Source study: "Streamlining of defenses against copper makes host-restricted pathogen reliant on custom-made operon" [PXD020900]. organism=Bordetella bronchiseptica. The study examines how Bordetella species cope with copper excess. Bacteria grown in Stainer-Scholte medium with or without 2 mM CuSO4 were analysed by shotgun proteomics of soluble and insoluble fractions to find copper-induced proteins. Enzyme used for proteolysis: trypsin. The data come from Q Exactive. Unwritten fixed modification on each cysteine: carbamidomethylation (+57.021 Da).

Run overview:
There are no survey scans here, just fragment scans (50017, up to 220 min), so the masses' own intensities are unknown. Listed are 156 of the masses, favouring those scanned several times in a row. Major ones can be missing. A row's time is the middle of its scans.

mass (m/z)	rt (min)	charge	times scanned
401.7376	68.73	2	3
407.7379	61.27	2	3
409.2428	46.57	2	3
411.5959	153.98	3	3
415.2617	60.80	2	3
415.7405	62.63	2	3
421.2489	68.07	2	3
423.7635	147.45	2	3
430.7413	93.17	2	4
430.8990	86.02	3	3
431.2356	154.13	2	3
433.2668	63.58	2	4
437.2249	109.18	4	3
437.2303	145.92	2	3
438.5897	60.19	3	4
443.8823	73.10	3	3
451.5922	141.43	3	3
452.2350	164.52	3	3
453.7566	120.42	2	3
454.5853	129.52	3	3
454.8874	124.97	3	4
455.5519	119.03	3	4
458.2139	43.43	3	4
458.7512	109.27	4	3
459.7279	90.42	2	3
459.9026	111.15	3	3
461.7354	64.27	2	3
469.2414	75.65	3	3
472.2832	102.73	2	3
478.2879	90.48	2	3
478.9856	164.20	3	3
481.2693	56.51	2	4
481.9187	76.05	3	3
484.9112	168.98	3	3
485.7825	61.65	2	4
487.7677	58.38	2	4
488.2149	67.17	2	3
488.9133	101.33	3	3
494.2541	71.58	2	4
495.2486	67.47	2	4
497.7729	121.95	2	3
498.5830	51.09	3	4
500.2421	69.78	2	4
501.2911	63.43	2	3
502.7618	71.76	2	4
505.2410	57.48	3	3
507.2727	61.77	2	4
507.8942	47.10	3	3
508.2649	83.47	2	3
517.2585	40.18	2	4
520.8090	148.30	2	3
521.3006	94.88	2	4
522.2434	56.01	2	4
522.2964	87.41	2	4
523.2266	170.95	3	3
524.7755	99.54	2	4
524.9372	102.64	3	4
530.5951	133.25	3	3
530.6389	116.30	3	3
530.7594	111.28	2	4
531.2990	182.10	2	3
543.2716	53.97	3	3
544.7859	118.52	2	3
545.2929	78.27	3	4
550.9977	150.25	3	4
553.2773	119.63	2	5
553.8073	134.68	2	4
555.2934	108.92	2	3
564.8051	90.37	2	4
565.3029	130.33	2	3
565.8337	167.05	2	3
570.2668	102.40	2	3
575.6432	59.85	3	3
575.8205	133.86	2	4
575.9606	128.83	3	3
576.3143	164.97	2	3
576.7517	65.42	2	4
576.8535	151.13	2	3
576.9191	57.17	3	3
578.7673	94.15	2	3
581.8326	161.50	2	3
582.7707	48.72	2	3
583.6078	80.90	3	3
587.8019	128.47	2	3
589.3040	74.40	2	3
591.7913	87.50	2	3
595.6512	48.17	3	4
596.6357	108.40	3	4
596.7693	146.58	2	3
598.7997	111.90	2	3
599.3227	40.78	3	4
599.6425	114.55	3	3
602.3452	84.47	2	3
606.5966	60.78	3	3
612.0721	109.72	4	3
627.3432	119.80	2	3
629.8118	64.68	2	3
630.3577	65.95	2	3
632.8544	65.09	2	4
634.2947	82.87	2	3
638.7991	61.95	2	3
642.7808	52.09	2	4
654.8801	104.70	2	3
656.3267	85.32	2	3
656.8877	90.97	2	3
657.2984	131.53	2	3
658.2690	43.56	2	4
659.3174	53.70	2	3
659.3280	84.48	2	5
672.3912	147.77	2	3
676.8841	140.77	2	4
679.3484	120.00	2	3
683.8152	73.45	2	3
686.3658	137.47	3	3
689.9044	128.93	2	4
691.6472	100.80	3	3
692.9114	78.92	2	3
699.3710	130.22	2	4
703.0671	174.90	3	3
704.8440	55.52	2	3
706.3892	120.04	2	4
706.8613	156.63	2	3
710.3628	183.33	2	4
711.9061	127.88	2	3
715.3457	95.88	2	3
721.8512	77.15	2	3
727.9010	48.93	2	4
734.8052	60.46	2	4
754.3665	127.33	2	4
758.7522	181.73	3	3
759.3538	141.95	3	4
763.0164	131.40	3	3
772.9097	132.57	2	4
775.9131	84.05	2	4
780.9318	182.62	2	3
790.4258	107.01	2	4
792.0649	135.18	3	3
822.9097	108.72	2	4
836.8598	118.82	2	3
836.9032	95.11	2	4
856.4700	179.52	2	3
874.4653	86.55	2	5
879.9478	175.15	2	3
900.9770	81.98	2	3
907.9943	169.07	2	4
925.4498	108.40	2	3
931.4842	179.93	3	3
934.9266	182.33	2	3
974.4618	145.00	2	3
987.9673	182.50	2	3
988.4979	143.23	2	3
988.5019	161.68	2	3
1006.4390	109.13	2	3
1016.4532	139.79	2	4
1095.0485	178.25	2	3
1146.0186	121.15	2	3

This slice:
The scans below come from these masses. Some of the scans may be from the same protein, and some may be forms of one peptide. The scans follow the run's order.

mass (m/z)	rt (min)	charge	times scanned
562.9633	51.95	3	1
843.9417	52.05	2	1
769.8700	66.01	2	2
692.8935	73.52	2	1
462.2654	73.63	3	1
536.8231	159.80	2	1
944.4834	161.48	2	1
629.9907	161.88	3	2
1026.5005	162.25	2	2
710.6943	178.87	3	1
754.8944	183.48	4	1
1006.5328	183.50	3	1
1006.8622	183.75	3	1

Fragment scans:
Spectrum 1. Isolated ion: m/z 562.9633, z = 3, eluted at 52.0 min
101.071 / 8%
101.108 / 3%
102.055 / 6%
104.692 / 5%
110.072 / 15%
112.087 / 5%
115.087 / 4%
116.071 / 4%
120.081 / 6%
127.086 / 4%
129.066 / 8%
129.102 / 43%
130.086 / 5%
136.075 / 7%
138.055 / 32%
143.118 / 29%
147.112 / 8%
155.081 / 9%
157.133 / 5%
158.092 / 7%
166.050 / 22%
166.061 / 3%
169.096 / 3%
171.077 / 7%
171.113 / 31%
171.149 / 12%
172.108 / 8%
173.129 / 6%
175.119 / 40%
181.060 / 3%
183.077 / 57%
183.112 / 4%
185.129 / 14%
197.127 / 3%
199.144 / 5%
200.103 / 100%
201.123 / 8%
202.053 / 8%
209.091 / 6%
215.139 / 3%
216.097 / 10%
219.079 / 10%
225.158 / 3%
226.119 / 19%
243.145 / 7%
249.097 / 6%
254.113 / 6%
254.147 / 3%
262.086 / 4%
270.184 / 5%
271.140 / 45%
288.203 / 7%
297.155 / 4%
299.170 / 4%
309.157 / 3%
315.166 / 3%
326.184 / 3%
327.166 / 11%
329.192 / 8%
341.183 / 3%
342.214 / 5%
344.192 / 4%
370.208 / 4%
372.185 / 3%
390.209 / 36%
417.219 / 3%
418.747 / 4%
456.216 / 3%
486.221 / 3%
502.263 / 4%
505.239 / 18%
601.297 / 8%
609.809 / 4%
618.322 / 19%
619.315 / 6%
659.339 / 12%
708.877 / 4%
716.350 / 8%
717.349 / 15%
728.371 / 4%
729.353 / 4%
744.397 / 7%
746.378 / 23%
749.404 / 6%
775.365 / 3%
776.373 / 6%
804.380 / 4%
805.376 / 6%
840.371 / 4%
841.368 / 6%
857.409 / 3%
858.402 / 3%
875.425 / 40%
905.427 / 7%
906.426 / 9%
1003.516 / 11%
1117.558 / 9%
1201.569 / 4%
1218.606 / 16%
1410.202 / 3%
Leading candidate: AQAVVTNKEQLDSQR
Confidence in the match: 0.99
Protein: Probable hydrolase (BB0975, A0A0H3LJQ2)
Annotated peaks: imm. Q 101.071, imm. K 101.108, imm. E 102.055, imm. R-NH3 112.087, AV-CO internal 143.118, y1-NH3+ 158.092, AV internal 171.113, VV-CO internal 171.149, a2+ 172.108, VT-CO internal 173.129, y1+ 175.119, b2-NH3+ 183.077, VT-H2O internal 183.112, VV internal 199.144, b2+ 200.103, VT internal 201.123, TN internal 216.097, a3+ 243.145, b3-NH3+ 254.113, AVV internal 270.184, b3+ 271.140, VTN-H2O internal 297.155, QAV internal 299.170, VTN internal 315.166, TNK-H2O internal 326.184, a4+ 342.214, TNK internal 344.192, b4+ 370.208, NKE internal 372.185, y3+ 390.209, EQLD internal 486.221, y8++ 502.263, y4+ 505.239, y5-NH3+ 601.297, y10++ 609.809, y5+ 618.322, y11++ 659.339, y12++ 708.877, y6-H2O+ 728.371, y6-NH3+ 729.353, y13++ 744.397, y6+ 746.378, y7-H2O+ 857.409, y7-NH3+ 858.402, y7+ 875.425, y8+ 1003.516, y9+ 1117.558, y10+ 1218.606

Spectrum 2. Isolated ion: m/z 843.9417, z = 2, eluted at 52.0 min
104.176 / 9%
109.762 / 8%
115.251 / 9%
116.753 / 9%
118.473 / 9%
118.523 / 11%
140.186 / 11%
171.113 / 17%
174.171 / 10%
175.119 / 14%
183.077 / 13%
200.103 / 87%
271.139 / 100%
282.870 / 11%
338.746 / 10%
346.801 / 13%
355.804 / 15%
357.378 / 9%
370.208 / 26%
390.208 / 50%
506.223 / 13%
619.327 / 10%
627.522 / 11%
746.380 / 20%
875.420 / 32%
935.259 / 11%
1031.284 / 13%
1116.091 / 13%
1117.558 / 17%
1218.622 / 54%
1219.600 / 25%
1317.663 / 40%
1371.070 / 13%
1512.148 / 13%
The same neutral mass as scan 1, in a different charge state and at about the same time. Shared peaks include scan 1's b2+, b3+, b4+, y1+, y3+, y6+, y7+ and y9+.
Leading candidate: AQAVVTNKEQLDSQR
Confidence in the match: 0.99
Protein: Probable hydrolase (BB0975, A0A0H3LJQ2)
Annotated peaks: AV internal 171.113, y1+ 175.119, b2-NH3+ 183.077, b2+ 200.103, b3+ 271.139, b4+ 370.208, y3+ 390.208, y6+ 746.380, y7+ 875.420, y9+ 1117.558, y11+ 1317.663

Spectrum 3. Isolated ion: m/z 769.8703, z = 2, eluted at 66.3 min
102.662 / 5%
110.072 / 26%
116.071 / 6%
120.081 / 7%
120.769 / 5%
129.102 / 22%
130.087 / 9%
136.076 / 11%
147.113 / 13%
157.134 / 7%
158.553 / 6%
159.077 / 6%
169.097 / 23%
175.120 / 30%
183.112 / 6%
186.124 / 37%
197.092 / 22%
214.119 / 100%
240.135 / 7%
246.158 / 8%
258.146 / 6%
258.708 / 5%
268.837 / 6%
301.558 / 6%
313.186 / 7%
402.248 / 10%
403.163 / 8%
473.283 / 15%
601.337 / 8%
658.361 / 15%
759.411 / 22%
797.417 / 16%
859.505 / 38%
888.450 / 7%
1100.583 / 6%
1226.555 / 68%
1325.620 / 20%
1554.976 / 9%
Leading candidate: unknown

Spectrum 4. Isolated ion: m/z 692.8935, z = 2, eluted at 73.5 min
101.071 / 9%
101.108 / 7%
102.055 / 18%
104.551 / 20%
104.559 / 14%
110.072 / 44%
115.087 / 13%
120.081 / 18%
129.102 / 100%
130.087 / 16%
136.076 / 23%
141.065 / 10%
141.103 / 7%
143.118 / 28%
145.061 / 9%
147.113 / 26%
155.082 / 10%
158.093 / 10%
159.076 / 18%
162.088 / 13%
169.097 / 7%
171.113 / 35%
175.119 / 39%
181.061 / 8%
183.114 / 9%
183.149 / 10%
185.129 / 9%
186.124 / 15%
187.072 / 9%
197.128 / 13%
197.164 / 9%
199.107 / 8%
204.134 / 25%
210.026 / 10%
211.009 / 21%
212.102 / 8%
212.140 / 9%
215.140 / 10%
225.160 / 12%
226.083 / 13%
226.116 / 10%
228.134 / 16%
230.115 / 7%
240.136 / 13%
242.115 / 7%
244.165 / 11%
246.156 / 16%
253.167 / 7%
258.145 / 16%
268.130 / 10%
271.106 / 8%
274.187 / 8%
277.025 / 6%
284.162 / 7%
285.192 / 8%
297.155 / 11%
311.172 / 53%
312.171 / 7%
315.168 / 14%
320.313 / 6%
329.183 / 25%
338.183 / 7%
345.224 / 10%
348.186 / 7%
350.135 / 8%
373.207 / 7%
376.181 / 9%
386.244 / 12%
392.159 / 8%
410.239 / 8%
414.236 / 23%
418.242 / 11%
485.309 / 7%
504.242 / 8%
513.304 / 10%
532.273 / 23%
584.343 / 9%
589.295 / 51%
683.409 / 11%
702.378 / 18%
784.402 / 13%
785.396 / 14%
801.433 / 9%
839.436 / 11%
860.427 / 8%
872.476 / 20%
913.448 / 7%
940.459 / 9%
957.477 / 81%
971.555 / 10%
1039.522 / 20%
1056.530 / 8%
Leading candidate: KGEVVAVIGPSGSGK
Confidence in the match: 0.99
Protein: ABC transporter, ATP-binding protein (L490_2607, A0ABR4RF39)
Annotated peaks: a1+ 101.108, imm. E 102.055, y1-H2O+ 129.102, y1-NH3+ 130.087, y1+ 147.113, b2-NH3+ 169.097, b2+ 186.124, y2+ 204.134, GPS internal 242.115, b3-H2O+ 297.155, b3+ 315.168, y4+ 348.186, b4+ 414.236, a5+ 485.309, b5+ 513.304, y6+ 532.273, b6+ 584.343, y7+ 589.295, b7+ 683.409, y8+ 702.378, y10+ 872.476, y11+ 971.555

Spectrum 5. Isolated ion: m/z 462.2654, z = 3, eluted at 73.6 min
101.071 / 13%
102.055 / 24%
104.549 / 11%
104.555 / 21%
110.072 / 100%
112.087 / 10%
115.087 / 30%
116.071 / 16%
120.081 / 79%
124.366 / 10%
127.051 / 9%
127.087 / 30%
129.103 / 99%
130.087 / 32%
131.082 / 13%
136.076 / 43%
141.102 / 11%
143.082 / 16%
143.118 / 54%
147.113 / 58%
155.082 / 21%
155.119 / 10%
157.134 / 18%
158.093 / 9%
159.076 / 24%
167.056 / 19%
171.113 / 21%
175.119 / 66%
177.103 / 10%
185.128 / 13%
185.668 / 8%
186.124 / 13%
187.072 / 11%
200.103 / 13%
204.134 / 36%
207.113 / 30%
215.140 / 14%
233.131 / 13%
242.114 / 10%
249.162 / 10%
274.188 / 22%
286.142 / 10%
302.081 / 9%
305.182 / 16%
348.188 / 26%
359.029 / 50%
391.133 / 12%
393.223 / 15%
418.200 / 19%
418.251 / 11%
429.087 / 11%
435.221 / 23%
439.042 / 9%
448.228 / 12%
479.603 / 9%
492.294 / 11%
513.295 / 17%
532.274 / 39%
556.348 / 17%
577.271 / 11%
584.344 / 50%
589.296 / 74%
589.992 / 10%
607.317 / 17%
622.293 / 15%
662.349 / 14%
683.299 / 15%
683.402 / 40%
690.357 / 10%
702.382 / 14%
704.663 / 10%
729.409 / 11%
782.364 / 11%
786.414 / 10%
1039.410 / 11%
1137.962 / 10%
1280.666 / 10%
The same neutral mass as scan 4, at another charge and at about the same time. Shared peaks include scan 4's b2+, b6+, y1+, y2+, y4+, y6+, y7+ and y8+.
Leading candidate: KGEVVAVIGPSGSGK
Confidence in the match: 0.99
Protein: ABC transporter, ATP-binding protein (L490_2607, A0ABR4RF39)
Annotated peaks: imm. E 102.055, y1-H2O+ 129.103, y1-NH3+ 130.087, y1+ 147.113, b2+ 186.124, y2+ 204.134, GPS internal 242.114, GEV internal 286.142, y4+ 348.188, y5+ 435.221, y6+ 532.274, a6+ 556.348, b6+ 584.344, y7+ 589.296, y8+ 702.382

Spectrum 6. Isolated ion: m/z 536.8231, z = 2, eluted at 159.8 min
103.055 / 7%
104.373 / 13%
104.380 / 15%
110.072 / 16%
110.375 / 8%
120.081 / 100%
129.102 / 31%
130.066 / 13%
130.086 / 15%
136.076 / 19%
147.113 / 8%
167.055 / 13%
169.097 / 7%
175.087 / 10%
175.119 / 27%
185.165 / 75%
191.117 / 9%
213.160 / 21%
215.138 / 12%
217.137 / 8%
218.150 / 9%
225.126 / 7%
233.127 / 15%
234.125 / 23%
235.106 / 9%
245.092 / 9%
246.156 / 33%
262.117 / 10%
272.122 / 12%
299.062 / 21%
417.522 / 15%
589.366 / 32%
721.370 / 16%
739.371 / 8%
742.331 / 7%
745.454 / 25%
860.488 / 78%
Leading candidate: VLDGVSLTLR
Confidence in the match: 0.80
Protein: ABC transporter, ATP-binding protein (L490_2607, A0ABR4RF39), if the peptide is right
Annotated peaks: y1+ 175.119, a2+ 185.165, b2+ 213.160, DGV internal 272.122, y5+ 589.366, y7+ 745.454, y8+ 860.488

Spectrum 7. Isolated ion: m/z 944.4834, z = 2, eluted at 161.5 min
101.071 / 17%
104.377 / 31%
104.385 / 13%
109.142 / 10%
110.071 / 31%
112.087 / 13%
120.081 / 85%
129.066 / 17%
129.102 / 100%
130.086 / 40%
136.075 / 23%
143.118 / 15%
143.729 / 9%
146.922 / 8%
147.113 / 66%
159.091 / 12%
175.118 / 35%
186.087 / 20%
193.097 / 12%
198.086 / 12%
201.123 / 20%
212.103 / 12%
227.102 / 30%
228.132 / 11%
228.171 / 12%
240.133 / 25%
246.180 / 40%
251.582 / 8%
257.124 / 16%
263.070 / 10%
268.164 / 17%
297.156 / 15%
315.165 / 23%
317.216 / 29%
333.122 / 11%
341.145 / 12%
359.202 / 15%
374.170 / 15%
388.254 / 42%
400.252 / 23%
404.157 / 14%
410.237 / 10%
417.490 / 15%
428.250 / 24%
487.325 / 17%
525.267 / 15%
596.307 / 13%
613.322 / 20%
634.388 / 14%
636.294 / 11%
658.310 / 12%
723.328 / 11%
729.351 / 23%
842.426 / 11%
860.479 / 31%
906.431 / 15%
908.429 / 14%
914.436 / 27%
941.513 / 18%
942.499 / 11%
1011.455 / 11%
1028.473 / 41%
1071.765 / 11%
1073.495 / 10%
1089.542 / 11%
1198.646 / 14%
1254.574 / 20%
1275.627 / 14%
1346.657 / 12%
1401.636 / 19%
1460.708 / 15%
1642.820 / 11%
Leading candidate: KGEINAWDNPEFVAAVK
Confidence in the match: 0.99
Protein: Probable hydrolase (BB0975, A0A0H3LJQ2)
Annotated peaks: imm. F 120.081, y1-H2O+ 129.102, y1-NH3+ 130.086, y1+ 147.113, imm. W 159.091, NA internal 186.087, NP internal 212.103, PE internal 227.102, IN internal 228.132, y2-H2O+ 228.171, y2+ 246.180, b3-H2O+ 297.156, b3+ 315.165, y3+ 317.216, NPE internal 341.145, PEF internal 374.170, y4+ 388.254, a4+ 400.252, b4-H2O+ 410.237, b4+ 428.250, y5+ 487.325, b5-NH3+ 525.267, b6-NH3+ 596.307, b6+ 613.322, y6+ 634.388, y8+ 860.479, b8+ 914.436, b9-NH3+ 1011.455, b9+ 1028.473, y10+ 1089.542, b11+ 1254.574, y11+ 1275.627, y12+ 1346.657, b12+ 1401.636, y13+ 1460.708

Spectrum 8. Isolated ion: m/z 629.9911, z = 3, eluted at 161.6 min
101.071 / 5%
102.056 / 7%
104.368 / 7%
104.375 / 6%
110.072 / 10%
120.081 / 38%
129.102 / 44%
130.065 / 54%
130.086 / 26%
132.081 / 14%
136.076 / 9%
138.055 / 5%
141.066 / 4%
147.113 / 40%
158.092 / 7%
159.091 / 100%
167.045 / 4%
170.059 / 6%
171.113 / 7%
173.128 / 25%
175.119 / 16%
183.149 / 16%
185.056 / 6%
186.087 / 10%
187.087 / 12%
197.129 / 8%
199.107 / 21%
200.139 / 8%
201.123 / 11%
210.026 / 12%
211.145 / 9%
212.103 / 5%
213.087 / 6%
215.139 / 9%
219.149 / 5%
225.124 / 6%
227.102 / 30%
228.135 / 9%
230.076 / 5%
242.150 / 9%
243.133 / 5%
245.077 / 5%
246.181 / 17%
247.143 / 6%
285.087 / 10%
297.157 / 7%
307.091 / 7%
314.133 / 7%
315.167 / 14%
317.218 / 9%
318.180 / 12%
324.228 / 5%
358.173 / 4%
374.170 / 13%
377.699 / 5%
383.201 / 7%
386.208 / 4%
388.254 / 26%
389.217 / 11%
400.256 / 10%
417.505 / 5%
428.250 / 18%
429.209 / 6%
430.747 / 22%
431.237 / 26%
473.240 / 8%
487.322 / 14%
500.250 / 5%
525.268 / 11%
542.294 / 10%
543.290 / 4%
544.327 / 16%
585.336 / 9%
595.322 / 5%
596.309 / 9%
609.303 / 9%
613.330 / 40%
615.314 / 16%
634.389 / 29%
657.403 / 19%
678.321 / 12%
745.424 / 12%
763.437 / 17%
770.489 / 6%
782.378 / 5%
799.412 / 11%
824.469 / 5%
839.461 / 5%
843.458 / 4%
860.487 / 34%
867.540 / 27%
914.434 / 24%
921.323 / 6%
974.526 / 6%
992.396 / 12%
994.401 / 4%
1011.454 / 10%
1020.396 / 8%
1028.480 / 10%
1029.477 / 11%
Same neutral mass as scan 7, at another charge and at about the same time. Recurring here: scan 7's b9+, y1+, y2+, y3+, y4+, y5+, y6+ and y8+.
Leading candidate: KGEINAWDNPEFVAAVK
Confidence in the match: 0.99
Protein: Probable hydrolase (BB0975, A0A0H3LJQ2)
Annotated peaks: imm. E 102.056, imm. F 120.081, y1-H2O+ 129.102, y1-NH3+ 130.086, y1+ 147.113, NA-CO internal 158.092, imm. W 159.091, VA internal 171.113, NA internal 186.087, PE-CO internal 199.107, IN-CO internal 200.139, NP internal 212.103, EI-CO internal 215.139, FV-CO internal 219.149, EI-H2O internal 225.124, PE internal 227.102, IN internal 228.135, DN internal 230.076, VAA internal 242.150, EI internal 243.133, y2+ 246.181, FV internal 247.143, b3-H2O+ 297.157, b3+ 315.167, y3+ 317.218, FVA internal 318.180, PEF internal 374.170, y4+ 388.254, FVAA internal 389.217, a4+ 400.256, b4+ 428.250, y8++ 430.747, PEFV internal 473.240, y5+ 487.322, b5-NH3+ 525.268, b5+ 542.294, a6+ 585.336, b6-H2O+ 595.322, b6-NH3+ 596.309, b6+ 613.330, PEFVAA internal 615.314, y6+ 634.389, y7-H2O+ 745.424, y7+ 763.437, b7-NH3+ 782.378, b7+ 799.412, y8-NH3+ 843.458, y8+ 860.487, b8+ 914.434, y9+ 974.526, b9-NH3+ 1011.454, b9+ 1028.480, b9+ M+1 1029.477

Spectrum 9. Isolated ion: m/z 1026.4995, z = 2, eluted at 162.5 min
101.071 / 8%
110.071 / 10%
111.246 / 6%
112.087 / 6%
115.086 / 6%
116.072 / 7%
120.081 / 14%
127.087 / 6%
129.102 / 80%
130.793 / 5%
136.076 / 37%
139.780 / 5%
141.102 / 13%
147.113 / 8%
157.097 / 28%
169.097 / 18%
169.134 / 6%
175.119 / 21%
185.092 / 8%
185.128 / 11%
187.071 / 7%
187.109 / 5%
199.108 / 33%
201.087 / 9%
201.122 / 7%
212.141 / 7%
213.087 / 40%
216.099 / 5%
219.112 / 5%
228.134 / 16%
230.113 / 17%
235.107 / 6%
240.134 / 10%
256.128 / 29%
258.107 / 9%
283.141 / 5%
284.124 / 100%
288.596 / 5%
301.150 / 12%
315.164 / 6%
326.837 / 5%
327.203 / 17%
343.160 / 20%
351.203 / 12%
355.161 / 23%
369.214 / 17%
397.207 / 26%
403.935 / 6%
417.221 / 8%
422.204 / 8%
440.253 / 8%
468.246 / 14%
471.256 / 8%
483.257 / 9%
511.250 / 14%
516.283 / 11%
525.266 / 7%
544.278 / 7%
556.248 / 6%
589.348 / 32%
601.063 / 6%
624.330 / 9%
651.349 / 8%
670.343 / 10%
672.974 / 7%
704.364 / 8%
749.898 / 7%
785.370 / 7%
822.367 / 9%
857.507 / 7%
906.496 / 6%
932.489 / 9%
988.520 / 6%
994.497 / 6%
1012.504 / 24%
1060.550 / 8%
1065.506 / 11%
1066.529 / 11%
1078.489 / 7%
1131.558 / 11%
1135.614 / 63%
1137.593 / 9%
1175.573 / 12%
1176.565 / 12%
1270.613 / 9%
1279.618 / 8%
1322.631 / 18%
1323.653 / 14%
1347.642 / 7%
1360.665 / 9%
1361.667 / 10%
Leading candidate: not identified

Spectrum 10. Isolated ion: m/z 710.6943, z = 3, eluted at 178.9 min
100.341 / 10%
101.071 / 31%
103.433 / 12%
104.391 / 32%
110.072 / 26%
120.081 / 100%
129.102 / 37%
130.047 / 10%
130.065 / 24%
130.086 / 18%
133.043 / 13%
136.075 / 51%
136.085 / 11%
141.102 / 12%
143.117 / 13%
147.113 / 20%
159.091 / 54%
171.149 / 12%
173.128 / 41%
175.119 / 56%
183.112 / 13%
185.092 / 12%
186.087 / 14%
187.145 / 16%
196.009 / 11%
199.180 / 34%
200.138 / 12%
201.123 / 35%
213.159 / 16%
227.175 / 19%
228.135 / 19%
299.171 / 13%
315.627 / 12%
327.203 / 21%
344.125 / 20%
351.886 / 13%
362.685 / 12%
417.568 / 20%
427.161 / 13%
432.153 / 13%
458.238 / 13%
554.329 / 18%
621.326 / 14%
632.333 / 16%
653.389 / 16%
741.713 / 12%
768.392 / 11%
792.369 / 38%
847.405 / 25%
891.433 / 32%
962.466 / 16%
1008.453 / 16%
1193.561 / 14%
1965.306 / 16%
Leading candidate: VVQAGVVPMDTAAVCSEIQR
Confidence in the match: 0.90
Protein: Probable hydrolase (BB0975, A0A0H3LJQ2)
Annotated peaks: imm. Q 101.071, imm. C(cam) 133.043, a2+ 171.149, y1+ 175.119, b3+ 327.203, b6+ 554.329, y5+ 632.333, b7+ 653.389, y6+ 792.369, y7+ 891.433, y8+ 962.466

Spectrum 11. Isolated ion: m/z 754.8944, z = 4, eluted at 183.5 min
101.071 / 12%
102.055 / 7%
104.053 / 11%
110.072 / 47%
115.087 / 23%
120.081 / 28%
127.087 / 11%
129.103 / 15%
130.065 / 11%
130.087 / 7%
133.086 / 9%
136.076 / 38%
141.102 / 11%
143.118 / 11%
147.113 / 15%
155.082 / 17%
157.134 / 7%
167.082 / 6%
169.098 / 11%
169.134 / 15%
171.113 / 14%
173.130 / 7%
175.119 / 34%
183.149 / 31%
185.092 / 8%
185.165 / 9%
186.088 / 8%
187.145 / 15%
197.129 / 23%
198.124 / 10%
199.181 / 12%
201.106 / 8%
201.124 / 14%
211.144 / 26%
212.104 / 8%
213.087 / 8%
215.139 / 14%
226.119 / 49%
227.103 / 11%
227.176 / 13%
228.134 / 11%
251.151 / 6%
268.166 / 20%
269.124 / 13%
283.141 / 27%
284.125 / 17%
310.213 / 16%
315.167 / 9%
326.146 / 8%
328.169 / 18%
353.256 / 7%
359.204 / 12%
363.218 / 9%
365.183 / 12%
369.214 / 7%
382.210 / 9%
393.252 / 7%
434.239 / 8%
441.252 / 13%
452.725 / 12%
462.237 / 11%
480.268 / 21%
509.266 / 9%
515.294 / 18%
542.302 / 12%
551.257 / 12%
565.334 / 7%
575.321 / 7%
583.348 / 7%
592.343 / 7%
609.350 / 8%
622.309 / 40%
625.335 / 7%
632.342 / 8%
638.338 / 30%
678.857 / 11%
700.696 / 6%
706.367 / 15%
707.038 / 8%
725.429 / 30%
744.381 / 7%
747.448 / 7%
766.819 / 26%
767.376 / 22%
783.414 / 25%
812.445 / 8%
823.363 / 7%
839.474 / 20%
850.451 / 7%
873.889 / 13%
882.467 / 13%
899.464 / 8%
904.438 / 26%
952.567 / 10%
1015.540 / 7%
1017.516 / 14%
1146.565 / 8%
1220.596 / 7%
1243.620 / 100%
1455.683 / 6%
Leading candidate: MPVITTASVPQGPNGPLIPEIHESAPHAR
Confidence in the match: 0.99
Protein: Probable hydrolase (BB0975, A0A0H3LJQ2)
Annotated peaks: imm. Q 101.071, imm. E 102.055, imm. M 104.053, imm. H 110.072, y1+ 175.119, a2+ 201.106, GPL internal 268.166, GPN internal 269.124, PQG internal 283.141, PVI internal 310.213, GPNG internal 326.146, b3+ 328.169, VPQG internal 382.210, b4+ 441.252, y8++ 452.725, y4+ 480.268, y9++ 509.266, b5+ 542.302, PQGPNG internal 551.257, PVITTA internal 583.348, PNGPLI internal 592.343, y11++ 622.309, b6-H2O+ 625.335, y6+ 638.338, y12++ 678.857, y20+++ 706.367, y7+ 767.376, b8-H2O+ 783.414, b9-H2O+ 882.467, y8+ 904.438, y9+ 1017.516, y10+ 1146.565, y11+ 1243.620

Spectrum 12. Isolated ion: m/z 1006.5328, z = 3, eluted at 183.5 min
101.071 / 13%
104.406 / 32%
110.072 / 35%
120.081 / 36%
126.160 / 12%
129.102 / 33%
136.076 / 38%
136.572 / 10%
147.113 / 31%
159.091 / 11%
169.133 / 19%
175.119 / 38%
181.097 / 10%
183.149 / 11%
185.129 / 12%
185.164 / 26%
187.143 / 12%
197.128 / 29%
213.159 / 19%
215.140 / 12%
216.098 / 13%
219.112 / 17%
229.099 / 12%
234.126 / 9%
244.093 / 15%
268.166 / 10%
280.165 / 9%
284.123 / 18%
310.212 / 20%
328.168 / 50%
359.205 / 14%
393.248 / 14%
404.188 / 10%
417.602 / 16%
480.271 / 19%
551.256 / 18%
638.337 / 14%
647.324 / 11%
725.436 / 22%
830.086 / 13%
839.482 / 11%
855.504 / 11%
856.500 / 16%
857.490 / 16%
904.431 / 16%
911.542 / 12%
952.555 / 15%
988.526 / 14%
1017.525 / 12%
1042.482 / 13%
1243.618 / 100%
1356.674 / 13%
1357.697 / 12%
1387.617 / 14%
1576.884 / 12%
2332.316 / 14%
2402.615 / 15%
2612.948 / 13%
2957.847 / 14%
Leading candidate: MPVITTASVPQGPNGPLIPEIHESAPHAR at M+1
Confidence in the match: 0.80
Other contenders: MPVITTASVPQGPN[+0.9840]GPLIPEIHESAPHAR, 0.05
A deamidated peptide is hard to tell from a heavier isotope of the unmodified one.
Protein: Probable hydrolase (BB0975, A0A0H3LJQ2)
Annotated peaks (best match): imm. Q 101.071, imm. H 110.072, y1+ 175.119, b2+ 229.099, GPL internal 268.166, PVI internal 310.212, b3+ 328.168, y4+ 480.271, PQGPNG internal 551.256, y6+ 638.337, y8+ 904.431, y9+ 1017.525, y11+ 1243.618

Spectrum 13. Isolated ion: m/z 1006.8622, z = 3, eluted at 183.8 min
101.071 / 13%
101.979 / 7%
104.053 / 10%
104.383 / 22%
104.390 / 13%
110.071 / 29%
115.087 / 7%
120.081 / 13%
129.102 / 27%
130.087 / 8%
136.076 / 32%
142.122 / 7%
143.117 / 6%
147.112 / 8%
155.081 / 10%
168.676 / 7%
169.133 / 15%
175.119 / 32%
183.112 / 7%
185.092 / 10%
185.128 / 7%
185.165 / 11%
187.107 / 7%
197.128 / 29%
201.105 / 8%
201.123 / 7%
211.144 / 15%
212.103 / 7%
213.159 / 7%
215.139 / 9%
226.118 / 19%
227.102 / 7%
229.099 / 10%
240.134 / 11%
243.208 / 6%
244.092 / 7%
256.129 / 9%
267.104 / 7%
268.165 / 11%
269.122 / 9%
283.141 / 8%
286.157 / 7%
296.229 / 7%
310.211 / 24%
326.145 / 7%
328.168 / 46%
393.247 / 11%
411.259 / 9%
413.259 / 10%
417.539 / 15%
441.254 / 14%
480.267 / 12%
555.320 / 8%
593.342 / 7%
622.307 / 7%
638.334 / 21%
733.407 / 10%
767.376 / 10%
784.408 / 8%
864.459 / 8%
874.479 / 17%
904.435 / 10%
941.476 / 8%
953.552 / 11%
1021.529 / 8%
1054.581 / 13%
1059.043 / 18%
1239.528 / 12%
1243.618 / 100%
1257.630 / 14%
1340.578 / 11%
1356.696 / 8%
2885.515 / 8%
Leading candidate: MPVITTASVPQGPNGPLIPEIHESAPHAR at M+2
Confidence in the match: 0.90
Protein: Probable hydrolase (BB0975, A0A0H3LJQ2)
Annotated peaks: imm. Q 101.071, imm. M 104.053, imm. H 110.071, y1+ 175.119, a2+ 201.105, b2+ 229.099, SAP internal 256.129, GPL internal 268.165, GPN internal 269.122, PQG internal 283.141, PVI internal 310.211, GPNG internal 326.145, b3+ 328.168, PVIT internal 411.259, a4+ 413.259, b4+ 441.254, y4+ 480.267, y11++ 622.307, y6+ 638.334, y7+ 767.376, y8+ 904.435, y20++ 1059.043, y11+ 1243.618, y12+ 1356.696, y28+ 2885.515

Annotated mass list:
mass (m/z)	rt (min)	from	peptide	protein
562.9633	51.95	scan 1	AQAVVTNKEQLDSQR	Probable hydrolase (A0A0H3LJQ2)
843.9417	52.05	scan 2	AQAVVTNKEQLDSQR	Probable hydrolase (A0A0H3LJQ2)
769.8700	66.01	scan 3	unlabelled	-
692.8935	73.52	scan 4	KGEVVAVIGPSGSGK	ABC transporter, ATP-binding protein (A0ABR4RF39)
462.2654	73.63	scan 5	KGEVVAVIGPSGSGK	ABC transporter, ATP-binding protein (A0ABR4RF39)
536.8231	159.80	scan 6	VLDGVSLTLR (uncertain)	ABC transporter, ATP-binding protein (A0ABR4RF39), if the peptide is right
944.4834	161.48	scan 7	KGEINAWDNPEFVAAVK	Probable hydrolase (A0A0H3LJQ2)
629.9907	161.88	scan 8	KGEINAWDNPEFVAAVK	Probable hydrolase (A0A0H3LJQ2)
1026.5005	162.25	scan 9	unlabelled	-
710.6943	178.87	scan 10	VVQAGVVPMDTAAVCSEIQR	Probable hydrolase (A0A0H3LJQ2)
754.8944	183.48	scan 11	MPVITTASVPQGPNGPLIPEIHESAPHAR	Probable hydrolase (A0A0H3LJQ2)
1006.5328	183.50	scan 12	MPVITTASVPQGPNGPLIPEIHESAPHAR at M+1 (uncertain)	Probable hydrolase (A0A0H3LJQ2)
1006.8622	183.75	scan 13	MPVITTASVPQGPNGPLIPEIHESAPHAR at M+2	Probable hydrolase (A0A0H3LJQ2)

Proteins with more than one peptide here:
- Scans 1, 2, 7, 8, 10, 11, 12 and 13: 4 peptides of Probable hydrolase (BB0975, A0A0H3LJQ2). These scans cover residues 61-89, 94-110, 164-183 and 214-228 of its 228 residues.